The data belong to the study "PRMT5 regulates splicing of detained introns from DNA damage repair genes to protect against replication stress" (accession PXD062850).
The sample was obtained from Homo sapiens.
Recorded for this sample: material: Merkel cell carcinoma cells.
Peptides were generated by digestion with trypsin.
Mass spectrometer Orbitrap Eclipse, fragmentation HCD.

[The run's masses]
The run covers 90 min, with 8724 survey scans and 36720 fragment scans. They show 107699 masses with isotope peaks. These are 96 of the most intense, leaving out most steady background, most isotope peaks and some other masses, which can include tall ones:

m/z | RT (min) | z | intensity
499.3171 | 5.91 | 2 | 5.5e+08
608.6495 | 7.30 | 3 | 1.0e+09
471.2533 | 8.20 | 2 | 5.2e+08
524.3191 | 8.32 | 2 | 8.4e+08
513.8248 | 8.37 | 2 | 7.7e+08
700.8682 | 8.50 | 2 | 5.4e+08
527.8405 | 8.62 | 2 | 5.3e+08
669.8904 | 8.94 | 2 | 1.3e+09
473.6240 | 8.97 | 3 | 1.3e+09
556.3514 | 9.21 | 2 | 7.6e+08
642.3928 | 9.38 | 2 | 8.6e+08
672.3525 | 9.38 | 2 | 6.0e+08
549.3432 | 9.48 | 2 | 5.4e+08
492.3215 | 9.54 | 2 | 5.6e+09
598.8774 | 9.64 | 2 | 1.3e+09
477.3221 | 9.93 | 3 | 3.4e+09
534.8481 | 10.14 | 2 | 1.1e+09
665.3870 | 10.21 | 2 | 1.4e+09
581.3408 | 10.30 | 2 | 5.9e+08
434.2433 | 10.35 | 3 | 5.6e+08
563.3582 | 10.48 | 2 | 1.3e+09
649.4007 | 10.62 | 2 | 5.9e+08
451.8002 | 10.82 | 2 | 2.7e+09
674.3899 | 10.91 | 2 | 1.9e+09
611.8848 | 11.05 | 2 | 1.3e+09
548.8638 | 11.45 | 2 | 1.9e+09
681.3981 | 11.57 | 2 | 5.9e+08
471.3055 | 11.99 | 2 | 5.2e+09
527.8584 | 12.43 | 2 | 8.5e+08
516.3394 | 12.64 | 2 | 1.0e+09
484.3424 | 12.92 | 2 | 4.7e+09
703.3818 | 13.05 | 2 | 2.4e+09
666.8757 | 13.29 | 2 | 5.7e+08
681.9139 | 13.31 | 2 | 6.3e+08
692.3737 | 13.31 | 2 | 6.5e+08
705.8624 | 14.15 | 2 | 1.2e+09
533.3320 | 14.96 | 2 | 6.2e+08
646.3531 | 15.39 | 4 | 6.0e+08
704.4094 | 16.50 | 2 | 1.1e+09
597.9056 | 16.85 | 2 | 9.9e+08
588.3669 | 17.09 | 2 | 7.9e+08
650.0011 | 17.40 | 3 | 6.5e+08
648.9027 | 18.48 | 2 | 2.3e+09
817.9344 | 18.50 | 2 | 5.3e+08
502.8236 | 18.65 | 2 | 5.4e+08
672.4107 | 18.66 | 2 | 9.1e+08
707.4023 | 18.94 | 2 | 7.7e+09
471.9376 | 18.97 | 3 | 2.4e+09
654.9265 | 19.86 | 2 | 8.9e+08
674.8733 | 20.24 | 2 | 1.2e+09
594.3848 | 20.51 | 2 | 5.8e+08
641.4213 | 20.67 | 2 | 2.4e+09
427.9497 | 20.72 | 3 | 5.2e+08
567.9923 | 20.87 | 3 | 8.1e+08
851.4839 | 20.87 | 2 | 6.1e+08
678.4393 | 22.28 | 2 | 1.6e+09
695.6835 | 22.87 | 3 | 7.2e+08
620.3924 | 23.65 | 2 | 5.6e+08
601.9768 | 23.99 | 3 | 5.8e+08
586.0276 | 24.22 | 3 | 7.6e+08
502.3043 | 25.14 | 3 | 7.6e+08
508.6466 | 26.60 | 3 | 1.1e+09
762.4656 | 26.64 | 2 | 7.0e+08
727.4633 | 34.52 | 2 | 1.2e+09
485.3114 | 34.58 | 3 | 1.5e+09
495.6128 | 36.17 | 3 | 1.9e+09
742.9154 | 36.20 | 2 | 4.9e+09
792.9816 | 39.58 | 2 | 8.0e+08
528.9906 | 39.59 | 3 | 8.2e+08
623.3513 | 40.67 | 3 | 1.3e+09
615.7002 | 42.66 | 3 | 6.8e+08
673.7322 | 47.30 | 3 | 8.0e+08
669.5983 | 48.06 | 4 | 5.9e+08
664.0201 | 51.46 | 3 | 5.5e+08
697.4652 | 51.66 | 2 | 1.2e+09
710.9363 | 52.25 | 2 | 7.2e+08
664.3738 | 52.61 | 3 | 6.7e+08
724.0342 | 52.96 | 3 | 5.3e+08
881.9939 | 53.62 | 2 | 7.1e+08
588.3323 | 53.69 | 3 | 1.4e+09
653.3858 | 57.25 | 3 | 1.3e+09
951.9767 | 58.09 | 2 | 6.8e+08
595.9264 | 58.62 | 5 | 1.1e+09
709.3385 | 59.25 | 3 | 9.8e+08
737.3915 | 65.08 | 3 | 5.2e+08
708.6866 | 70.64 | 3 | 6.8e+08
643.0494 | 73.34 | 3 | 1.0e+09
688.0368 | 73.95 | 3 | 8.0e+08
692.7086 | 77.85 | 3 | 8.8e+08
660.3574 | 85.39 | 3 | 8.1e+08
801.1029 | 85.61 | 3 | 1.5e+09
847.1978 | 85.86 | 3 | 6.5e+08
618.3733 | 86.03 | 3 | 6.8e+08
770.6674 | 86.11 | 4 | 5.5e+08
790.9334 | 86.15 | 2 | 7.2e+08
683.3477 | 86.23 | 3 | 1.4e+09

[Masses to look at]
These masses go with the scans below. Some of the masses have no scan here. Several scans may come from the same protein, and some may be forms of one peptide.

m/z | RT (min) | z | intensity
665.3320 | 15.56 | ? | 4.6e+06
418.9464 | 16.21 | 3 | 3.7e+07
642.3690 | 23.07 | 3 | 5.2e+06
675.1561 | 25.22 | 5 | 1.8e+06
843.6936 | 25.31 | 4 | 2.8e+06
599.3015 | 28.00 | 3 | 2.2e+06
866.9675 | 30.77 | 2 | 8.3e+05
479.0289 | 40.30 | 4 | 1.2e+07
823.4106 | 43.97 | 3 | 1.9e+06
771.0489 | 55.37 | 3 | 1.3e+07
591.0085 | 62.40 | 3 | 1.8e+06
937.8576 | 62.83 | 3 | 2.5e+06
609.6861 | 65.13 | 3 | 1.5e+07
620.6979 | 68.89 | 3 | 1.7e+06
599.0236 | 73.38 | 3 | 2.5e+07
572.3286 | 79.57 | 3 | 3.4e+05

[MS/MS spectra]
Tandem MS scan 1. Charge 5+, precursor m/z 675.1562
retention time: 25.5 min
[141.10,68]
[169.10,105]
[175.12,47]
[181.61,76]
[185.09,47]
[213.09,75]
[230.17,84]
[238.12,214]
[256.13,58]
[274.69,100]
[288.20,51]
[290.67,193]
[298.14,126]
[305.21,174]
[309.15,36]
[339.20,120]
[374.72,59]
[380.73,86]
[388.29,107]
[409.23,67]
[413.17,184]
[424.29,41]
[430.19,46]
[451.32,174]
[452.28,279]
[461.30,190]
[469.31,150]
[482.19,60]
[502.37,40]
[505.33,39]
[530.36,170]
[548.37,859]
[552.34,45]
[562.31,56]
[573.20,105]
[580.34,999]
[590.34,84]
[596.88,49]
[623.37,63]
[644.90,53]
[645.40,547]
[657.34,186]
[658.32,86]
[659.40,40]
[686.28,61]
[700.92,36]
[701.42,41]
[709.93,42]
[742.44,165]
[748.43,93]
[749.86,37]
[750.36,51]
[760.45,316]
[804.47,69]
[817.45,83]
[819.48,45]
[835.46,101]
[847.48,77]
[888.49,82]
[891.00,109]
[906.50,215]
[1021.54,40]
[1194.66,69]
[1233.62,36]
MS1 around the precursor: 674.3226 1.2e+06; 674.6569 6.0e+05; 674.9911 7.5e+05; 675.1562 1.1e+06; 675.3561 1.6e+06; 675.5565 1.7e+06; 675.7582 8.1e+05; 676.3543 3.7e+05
Peak labels:
int. PA-CO: 141.10
int. PA: 169.10
int. PD-CO: 185.09
int. PD: 213.09
int. PAS-H2O: 238.12
int. PAS: 256.13
y2 2+: 274.69
int. PAE: 298.14
cleaved tag: 305.21
y4 2+: 380.73
int. PAED: 413.17
a1: 424.29
y1: 451.32
b1: 452.28
y2-H2O: 530.36
y2: 548.37
a2: 552.34
int. PAEDC[Carbamidomethyl]: 573.20
b2: 580.34
y5 2+: 596.88
y6 2+: 645.40
int. EPK[TMTpro]: 659.40
int. PAEDC[Carbamidomethyl]I: 686.28
y7-H2O 2+: 700.92
y7-H2O 2+ 13C: 701.42
y7 2+: 709.93
y4-H2O: 742.44
b4: 748.43
y4: 760.45
b5-H2O: 817.45
b5: 835.46
y10 2+: 847.48
b6-H2O: 888.49
y11 2+: 891.00
b6: 906.50
Interpretation: [TMTpro]-FQPASAPAEDC[Carbamidomethyl]ISSSTEPK[TMTpro]PDPK[TMTpro], confident

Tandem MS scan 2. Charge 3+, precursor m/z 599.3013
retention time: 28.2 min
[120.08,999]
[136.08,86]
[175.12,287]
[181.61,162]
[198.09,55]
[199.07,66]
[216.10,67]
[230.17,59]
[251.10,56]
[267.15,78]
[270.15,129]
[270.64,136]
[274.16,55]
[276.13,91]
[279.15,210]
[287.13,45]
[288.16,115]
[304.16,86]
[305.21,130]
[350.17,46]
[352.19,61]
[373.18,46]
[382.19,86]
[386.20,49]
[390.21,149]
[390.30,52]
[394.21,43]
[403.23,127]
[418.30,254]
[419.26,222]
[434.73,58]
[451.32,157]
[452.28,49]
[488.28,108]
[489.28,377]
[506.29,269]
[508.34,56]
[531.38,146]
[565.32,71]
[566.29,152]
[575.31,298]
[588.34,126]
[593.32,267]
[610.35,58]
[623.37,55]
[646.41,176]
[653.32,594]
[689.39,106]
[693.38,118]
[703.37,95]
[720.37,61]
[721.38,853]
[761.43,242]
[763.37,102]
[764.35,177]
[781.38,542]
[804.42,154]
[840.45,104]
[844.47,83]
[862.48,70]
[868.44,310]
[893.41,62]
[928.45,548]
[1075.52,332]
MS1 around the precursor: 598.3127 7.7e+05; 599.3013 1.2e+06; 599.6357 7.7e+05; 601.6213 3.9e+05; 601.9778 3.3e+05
Peak labels:
imm(F): 120.08
imm(Y): 136.08
y1: 175.12
int. SQ-H2O: 198.09
int. SQ: 216.10
int. SY: 251.10
int. QF: 276.13
y2-NH3: 287.13
y2: 304.16
cleaved tag: 305.21
int. SYV: 350.17
y6-H2O 2+: 382.19
y3-NH3: 386.20
y3: 403.23
b1: 419.26
b2-H2O: 488.28
b2: 506.29
a3: 565.32
y4: 566.29
b3-H2O: 575.31
b3: 593.32
y5: 653.32
a4: 693.38
b4-H2O: 703.37
b4: 721.38
y6-H2O: 763.37
y6-NH3: 764.35
y6: 781.38
a5: 840.45
b5: 868.44
y7: 928.45
y8: 1075.52
Interpretation: [TMTpro]-NSSQFFQSYVER, confident

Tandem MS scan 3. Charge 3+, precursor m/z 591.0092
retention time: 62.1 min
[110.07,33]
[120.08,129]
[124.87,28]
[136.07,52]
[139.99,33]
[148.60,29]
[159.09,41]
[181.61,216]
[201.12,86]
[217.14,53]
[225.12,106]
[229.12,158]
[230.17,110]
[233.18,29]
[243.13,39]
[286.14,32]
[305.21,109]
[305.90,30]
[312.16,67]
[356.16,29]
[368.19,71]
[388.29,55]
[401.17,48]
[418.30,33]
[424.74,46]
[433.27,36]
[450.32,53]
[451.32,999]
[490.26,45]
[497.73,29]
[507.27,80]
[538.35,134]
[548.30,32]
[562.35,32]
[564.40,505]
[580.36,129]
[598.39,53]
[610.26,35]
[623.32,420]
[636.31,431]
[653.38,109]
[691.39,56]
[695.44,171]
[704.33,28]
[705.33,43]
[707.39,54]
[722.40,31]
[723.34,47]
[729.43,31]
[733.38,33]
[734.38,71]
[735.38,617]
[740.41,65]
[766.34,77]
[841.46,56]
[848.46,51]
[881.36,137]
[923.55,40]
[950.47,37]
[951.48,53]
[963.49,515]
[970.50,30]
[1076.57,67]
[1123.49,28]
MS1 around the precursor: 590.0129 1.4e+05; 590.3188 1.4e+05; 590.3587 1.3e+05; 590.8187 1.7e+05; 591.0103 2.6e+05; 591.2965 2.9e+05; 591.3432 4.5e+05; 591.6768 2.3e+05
Peak labels:
int. EV-CO: 201.12
int. EV: 229.12
cleaved tag: 305.21
y1: 451.32
b2: 507.27
y2: 564.40
b3: 636.31
y3: 695.44
a4: 707.39
b4: 735.38
b5: 848.46
y5: 923.55
b6: 963.49
b7: 1076.57
Interpretation: [TMTpro]-SDEVIDLMIK[TMTpro], confident

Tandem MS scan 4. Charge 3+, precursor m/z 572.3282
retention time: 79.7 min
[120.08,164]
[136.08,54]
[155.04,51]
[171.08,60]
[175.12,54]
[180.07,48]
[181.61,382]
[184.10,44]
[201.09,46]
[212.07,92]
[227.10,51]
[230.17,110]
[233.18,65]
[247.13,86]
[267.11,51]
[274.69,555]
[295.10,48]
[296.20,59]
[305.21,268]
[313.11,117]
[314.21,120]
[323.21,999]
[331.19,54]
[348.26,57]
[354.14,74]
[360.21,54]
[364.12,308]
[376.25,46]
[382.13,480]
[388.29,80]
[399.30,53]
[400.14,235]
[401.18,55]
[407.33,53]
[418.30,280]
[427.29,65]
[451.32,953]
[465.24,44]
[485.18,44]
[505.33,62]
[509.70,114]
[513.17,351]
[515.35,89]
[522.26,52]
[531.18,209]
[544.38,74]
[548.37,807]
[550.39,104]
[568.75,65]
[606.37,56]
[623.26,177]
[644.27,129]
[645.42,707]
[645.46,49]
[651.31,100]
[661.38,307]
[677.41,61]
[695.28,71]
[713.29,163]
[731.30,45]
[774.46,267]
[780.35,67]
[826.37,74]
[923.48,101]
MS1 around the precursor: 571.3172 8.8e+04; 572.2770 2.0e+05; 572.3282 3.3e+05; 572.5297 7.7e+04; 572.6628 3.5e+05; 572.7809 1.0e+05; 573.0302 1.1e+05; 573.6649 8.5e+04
Peak labels: -
Interpretation: unassigned

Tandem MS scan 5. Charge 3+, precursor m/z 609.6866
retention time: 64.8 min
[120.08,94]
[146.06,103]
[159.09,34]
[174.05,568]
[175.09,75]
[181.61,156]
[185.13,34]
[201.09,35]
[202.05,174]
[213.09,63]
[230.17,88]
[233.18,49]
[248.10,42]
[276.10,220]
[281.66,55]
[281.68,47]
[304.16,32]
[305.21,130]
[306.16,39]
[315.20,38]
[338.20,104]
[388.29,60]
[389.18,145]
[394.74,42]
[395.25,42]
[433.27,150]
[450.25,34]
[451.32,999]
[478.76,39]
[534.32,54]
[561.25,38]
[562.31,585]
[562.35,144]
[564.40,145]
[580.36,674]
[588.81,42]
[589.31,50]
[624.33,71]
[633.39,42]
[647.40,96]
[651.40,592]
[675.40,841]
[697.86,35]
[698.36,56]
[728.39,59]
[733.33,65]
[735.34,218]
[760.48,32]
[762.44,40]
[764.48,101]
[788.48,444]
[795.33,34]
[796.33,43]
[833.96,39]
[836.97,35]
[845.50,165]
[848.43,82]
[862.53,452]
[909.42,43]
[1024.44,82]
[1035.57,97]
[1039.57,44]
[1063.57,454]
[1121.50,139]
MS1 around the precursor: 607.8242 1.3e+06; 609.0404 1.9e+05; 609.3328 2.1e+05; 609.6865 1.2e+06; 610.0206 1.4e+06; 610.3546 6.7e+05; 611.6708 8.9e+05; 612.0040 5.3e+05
Peak labels:
imm(W): 159.09
int. LA: 185.13
int. AE: 201.09
int. GW[Dioxidation]-CO: 248.10
int. GW[Dioxidation]: 276.10
y2-H2O 2+: 281.68
cleaved tag: 305.21
int. LGW[Dioxidation]: 389.18
b1: 433.27
y1: 451.32
a2: 534.32
b2: 562.31
y2-H2O: 562.35
y2: 580.36
y3-H2O: 633.39
a3: 647.40
y3: 651.40
b3: 675.40
a4: 760.48
y4: 764.48
b4: 788.48
b5: 845.50
a6: 1035.57
y6: 1039.57
b6: 1063.57
Interpretation: [TMTpro]-QELLGW[Dioxidation]LAEK[TMTpro], fairly confident

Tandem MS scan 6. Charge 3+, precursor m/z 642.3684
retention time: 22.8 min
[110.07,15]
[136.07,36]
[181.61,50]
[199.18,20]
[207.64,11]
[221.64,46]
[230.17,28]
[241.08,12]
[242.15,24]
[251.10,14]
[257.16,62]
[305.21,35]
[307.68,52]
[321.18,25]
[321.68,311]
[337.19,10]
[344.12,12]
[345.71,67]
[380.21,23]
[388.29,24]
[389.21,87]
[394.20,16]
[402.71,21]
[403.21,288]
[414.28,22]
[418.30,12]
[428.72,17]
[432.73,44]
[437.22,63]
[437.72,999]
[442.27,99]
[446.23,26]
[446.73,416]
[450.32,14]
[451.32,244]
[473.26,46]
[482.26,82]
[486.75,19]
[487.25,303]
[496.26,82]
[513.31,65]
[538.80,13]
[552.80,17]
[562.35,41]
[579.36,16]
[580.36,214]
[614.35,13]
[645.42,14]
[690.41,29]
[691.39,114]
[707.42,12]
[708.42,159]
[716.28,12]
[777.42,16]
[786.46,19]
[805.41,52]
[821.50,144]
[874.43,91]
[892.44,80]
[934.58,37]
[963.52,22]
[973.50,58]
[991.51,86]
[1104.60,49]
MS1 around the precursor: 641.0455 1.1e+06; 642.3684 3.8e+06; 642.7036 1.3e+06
Peak labels:
imm(H): 110.07
imm(Y): 136.07
b1 2+: 221.64
int. LQ: 242.15
int. YS: 251.10
b2 2+: 257.16
cleaved tag: 305.21
b3 2+: 321.68
y3-H2O 2+: 345.71
b4-H2O 2+: 394.20
b4 2+: 403.21
a1: 414.28
b5-H2O 2+: 437.72
b1: 442.27
b5 2+: 446.73
y1: 451.32
b6-H2O 2+: 487.25
b6 2+: 496.26
b2: 513.31
b7 2+: 552.80
y2-H2O: 562.35
y2: 580.36
a3: 614.35
y3-H2O: 690.41
y3-NH3: 691.39
y3: 708.42
a4: 777.42
b4: 805.41
y4: 821.50
b5-H2O: 874.43
b5: 892.44
y5: 934.58
a6: 963.52
b6-H2O: 973.50
b6: 991.51
b7: 1104.60
Interpretation: [TMTpro]-HAEYSVILQEK[TMTpro], confident

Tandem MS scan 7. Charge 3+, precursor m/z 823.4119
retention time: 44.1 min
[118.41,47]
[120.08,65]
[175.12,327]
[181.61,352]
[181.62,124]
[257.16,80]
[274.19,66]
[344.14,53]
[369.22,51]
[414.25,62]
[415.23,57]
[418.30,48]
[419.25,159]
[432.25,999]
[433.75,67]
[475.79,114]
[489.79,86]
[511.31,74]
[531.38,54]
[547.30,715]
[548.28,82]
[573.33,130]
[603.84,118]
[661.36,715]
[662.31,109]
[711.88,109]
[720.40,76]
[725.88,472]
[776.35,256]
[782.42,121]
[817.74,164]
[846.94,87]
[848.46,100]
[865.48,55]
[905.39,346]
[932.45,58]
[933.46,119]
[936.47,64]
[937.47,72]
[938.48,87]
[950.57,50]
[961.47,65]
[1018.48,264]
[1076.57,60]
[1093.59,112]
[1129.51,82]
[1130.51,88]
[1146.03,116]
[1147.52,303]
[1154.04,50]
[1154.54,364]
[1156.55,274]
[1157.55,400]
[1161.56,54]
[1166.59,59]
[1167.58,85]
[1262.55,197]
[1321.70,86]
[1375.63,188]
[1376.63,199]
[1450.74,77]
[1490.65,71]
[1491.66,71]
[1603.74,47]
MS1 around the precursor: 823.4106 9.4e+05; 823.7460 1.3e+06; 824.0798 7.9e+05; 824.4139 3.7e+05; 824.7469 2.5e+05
Peak labels:
imm(F): 120.08
y1: 175.12
y2-NH3: 257.16
y2: 274.19
int. DLD: 344.14
b3 2+: 369.22
y4-H2O: 414.25
y4-NH3: 415.23
y4: 432.25
b5 2+: 489.79
b6 2+: 547.30
b2-NH3: 573.33
b7 2+: 603.84
b8 2+: 661.36
y6: 662.31
b3-NH3: 720.40
b9 2+: 725.88
y7: 776.35
b10 2+: 782.42
prec-NH3 3+: 817.74
b11 2+: 846.94
b4-NH3: 848.46
b4: 865.48
y8: 905.39
b13 2+: 961.47
y9: 1018.48
b6-NH3: 1076.57
b6: 1093.59
y10-H2O: 1129.51
y10-H2O 13C: 1130.51
y10: 1147.52
y11: 1262.55
b8: 1321.70
y12: 1375.63
y12 13C: 1376.63
b9: 1450.74
y13: 1490.65
y13 13C: 1491.66
y14: 1603.74
Interpretation: [TMTpro]-REFQLDLDEIENDN[Deamidated]GTVR, confident

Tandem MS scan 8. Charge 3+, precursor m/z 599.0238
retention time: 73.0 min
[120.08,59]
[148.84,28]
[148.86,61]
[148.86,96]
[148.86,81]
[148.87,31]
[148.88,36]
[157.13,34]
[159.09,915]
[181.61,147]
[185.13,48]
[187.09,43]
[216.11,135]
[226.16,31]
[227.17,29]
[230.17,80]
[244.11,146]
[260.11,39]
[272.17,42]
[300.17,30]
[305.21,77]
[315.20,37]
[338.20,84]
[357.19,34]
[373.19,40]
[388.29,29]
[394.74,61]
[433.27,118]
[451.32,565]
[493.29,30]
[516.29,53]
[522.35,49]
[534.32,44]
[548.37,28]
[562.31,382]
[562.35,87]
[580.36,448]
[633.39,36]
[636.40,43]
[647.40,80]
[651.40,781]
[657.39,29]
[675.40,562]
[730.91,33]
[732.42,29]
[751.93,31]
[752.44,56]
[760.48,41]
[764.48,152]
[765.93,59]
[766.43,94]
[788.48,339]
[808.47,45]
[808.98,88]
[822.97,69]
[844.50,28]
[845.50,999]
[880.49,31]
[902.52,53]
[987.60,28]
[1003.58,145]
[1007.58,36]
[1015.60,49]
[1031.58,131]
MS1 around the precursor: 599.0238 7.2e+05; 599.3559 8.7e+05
Against scan 5, the neutral mass is about 31.99 Da lighter. The peaks in common include scan 5's b2, b3, b4, b5, y1, y2, y3 and y4. Shifted by that mass: scan 5's b6 to 1031.58, y6 to 1007.58.
Peak labels:
int. LA-CO: 157.13
imm(W): 159.09
int. LA: 185.13
int. GW-CO: 216.11
y1 2+: 226.16
int. LL: 227.17
int. GW: 244.11
int. WL-CO: 272.17
int. WL: 300.17
cleaved tag: 305.21
int. LGW: 357.19
b1: 433.27
y1: 451.32
a2: 534.32
b2: 562.31
y2-H2O: 562.35
y2: 580.36
y3-H2O: 633.39
a3: 647.40
y3: 651.40
b3-H2O: 657.39
b3: 675.40
a4: 760.48
y4: 764.48
b4: 788.48
b5: 845.50
a6: 1003.58
y6: 1007.58
b6: 1031.58
Interpretation: [TMTpro]-QELLGWLAEK[TMTpro], confident

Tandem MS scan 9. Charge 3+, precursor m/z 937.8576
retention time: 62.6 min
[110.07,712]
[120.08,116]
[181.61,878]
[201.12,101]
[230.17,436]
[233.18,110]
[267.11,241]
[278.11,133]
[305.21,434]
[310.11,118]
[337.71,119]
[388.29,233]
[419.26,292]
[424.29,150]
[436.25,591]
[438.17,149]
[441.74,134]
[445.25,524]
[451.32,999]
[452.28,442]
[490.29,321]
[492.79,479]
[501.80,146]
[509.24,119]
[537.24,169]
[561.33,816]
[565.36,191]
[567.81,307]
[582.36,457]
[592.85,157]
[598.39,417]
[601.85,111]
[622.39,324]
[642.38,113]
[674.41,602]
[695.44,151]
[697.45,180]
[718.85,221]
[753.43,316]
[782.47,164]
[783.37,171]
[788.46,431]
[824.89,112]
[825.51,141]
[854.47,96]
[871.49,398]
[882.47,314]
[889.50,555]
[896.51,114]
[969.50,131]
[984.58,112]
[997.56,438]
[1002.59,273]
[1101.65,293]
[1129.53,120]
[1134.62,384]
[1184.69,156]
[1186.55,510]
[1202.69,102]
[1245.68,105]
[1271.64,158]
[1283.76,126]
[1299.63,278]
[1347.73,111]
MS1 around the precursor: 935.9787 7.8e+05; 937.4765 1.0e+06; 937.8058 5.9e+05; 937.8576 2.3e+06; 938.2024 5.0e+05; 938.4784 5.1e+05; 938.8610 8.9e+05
Peak labels:
imm(H): 110.07
imm(F): 120.08
int. VT: 201.12
int. YN: 278.11
cleaved tag: 305.21
int. HGD: 310.11
b1: 419.26
int. HGDQ: 438.17
y1: 451.32
b2: 490.29
b3: 561.33
y7 2+: 567.81
y2: 598.39
b4: 674.41
y3: 697.45
b5: 788.46
y4: 825.51
b6-H2O: 871.49
b6: 889.50
b7-H2O: 984.58
y6: 997.56
b7: 1002.59
b8: 1101.65
y7: 1134.62
b9-H2O: 1184.69
b9: 1202.69
b10-H2O: 1283.76
y9: 1347.73
Interpretation: [TMTpro]-NAALNTIVTVYNVHGDQVFK[TMTpro], confident

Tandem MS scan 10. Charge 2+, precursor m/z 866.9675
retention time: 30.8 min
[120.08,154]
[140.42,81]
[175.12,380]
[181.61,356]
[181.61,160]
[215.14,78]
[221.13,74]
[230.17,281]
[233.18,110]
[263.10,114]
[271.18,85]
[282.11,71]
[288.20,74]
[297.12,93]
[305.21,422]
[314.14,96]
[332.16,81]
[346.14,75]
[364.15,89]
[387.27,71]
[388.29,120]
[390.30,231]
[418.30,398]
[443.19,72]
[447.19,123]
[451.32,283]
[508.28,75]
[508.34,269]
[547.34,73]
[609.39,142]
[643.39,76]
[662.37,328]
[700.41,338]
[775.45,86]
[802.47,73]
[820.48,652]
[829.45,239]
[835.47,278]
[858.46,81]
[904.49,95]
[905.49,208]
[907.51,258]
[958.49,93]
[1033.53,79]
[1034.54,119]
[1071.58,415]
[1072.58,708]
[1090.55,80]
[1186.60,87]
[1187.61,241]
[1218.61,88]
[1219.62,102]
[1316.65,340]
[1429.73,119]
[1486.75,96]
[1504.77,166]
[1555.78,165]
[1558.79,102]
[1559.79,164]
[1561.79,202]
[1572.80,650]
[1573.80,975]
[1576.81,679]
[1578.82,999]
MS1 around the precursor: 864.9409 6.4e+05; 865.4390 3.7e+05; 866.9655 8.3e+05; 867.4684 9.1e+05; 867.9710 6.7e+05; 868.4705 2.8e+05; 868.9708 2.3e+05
Peak labels:
y1: 175.12
y2-NH3: 271.18
y2: 288.20
cleaved tag: 305.21
int. GQQ: 314.14
y3: 387.27
a1: 390.30
b1: 418.30
int. EGQQ: 443.19
b2: 547.34
y5: 643.39
b3: 662.37
y6: 700.41
b4: 775.45
y7: 829.45
prec-NH3 2+: 858.46
b5: 904.49
y8: 958.49
b6: 1033.53
y9: 1071.58
b7: 1090.55
y10: 1186.60
b8: 1218.61
b8 13C: 1219.62
Interpretation: [TMTpro]-IEDLEEGQQVIR, confident

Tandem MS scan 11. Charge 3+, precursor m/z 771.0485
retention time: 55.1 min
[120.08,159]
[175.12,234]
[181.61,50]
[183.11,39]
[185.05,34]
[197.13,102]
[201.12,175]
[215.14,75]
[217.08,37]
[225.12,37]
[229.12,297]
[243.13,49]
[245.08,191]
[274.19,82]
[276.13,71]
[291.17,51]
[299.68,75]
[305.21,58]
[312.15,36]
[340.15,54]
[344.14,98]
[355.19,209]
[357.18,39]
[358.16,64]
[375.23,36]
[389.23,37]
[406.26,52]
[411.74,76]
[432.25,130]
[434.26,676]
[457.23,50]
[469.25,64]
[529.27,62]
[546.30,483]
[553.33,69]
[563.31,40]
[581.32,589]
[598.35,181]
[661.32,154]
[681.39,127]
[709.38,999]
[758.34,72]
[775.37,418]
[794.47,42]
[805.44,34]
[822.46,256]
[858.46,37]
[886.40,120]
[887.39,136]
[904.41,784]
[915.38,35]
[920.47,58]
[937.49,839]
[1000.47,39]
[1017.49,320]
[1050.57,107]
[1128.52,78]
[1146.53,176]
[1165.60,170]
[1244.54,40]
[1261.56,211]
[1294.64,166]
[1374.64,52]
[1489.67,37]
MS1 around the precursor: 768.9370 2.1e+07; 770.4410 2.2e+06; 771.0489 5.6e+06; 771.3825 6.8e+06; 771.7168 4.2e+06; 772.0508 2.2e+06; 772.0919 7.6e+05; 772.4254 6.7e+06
Against scan 7, this peptide measures about 157.09 Da lighter. Shared peaks include scan 7's y1, y2 and y4.
Peak labels:
imm(F): 120.08
y1: 175.12
int. TV-H2O: 183.11
int. TV: 201.12
int. EI-CO: 215.14
int. DE-CO: 217.08
int. EI-H2O: 225.12
int. LD: 229.12
int. EI: 243.13
int. DE: 245.08
y2: 274.19
int. FQ: 276.13
cleaved tag: 305.21
int. LDE-H2O: 340.15
int. DLD: 344.14
int. QLD: 357.18
int. LDE: 358.16
y3: 375.23
a1: 406.26
y4: 432.25
b1: 434.26
int. LDLD: 457.23
y5-NH3: 529.27
y5: 546.30
a2: 553.33
b2-H2O: 563.31
b2: 581.32
y6: 661.32
a3: 681.39
b3: 709.38
y7-NH3: 758.34
y7: 775.37
a4: 794.47
b4-NH3: 805.44
b4: 822.46
y8-H2O: 886.40
y8-NH3: 887.39
y8: 904.41
b5-NH3: 920.47
b5: 937.49
y9-NH3: 1000.47
y9: 1017.49
b6: 1050.57
y10-H2O: 1128.52
y10: 1146.53
b7: 1165.60
y11-NH3: 1244.54
y11: 1261.56
b8: 1294.64
y12: 1374.64
y13: 1489.67
Interpretation: [TMTpro]-EFQLDLDEIENDNGTVR, confident

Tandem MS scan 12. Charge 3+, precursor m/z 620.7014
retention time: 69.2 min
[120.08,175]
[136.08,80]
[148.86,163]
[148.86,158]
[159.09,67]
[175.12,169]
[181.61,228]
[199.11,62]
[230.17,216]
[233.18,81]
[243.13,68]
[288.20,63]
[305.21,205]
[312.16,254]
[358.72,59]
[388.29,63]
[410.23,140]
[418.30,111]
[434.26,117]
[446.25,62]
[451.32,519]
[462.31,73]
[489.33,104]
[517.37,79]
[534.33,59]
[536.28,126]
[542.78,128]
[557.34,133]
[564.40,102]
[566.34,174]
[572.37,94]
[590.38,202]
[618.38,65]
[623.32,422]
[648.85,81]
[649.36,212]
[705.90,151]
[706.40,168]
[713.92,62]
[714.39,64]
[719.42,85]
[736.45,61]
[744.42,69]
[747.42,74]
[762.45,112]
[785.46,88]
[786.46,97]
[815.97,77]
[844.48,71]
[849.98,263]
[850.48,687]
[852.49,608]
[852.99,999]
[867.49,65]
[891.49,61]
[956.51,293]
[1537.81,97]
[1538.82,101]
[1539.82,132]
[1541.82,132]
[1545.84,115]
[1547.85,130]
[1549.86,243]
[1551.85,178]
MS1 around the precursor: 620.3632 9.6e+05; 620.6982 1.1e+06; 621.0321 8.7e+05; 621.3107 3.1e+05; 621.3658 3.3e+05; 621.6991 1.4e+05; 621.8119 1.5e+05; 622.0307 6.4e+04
Peak labels:
cleaved tag: 305.21
b1: 434.26
y1: 451.32
y7 2+: 557.34
y2: 564.40
a3: 590.38
b3: 618.38
y10 2+: 713.92
a4: 719.42
b4: 747.42
Interpretation: [TMTpro]-EALESVEVLIK[TMTpro] plus a sodium ion in place of a proton (+21.982 Da), site not determined, tentative

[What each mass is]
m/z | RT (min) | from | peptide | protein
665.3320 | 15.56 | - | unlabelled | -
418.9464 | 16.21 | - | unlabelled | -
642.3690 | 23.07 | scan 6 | [TMTpro]-HAEYSVILQEK[TMTpro] | PHF10
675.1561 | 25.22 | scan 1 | [TMTpro]-FQPASAPAEDC[Carbamidomethyl]ISSSTEPK[TMTpro]PDPK[TMTpro] | CKAP5
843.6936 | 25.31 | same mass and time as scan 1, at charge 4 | [TMTpro]-FQPASAPAEDC[Carbamidomethyl]ISSSTEPK[TMTpro]PDPK[TMTpro] | CKAP5
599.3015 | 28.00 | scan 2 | [TMTpro]-NSSQFFQSYVER | CKAP5
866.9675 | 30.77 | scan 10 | [TMTpro]-IEDLEEGQQVIR | CKAP5
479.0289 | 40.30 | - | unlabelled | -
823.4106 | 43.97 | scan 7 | [TMTpro]-REFQLDLDEIENDN[Deamidated]GTVR | CKAP5
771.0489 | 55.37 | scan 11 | [TMTpro]-EFQLDLDEIENDNGTVR | CKAP5
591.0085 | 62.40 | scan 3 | [TMTpro]-SDEVIDLMIK[TMTpro] | PHF10
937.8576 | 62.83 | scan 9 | [TMTpro]-NAALNTIVTVYNVHGDQVFK[TMTpro] | CKAP5
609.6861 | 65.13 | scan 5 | [TMTpro]-QELLGW[Dioxidation]LAEK[TMTpro] | CKAP5
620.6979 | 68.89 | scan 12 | [TMTpro]-EALESVEVLIK[TMTpro] and a sodium ion in place of a proton (+21.982 Da), position not fixed by the fragments (only a guess) | CKAP5, if the peptide is right
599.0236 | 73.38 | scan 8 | [TMTpro]-QELLGWLAEK[TMTpro] | CKAP5
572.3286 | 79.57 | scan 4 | unlabelled | -

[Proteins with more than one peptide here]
- Scans 1, 2, 5, 7, 8, 9, 10 and 11: 7 peptides of Cytoskeleton-associated protein 5 (CKAP5, Q14008). These scans cover residues 996-1005, 1103-1125, 1384-1403, 1482-1499, 1655-1666 and 1871-1882 of its 2032 residues. Scan 12 may belong here too.
- Scans 3 and 6: 2 peptides of PHD finger protein 10 (PHF10, Q8WUB8). These scans cover residues 143-152 and 158-168 of its 498 residues.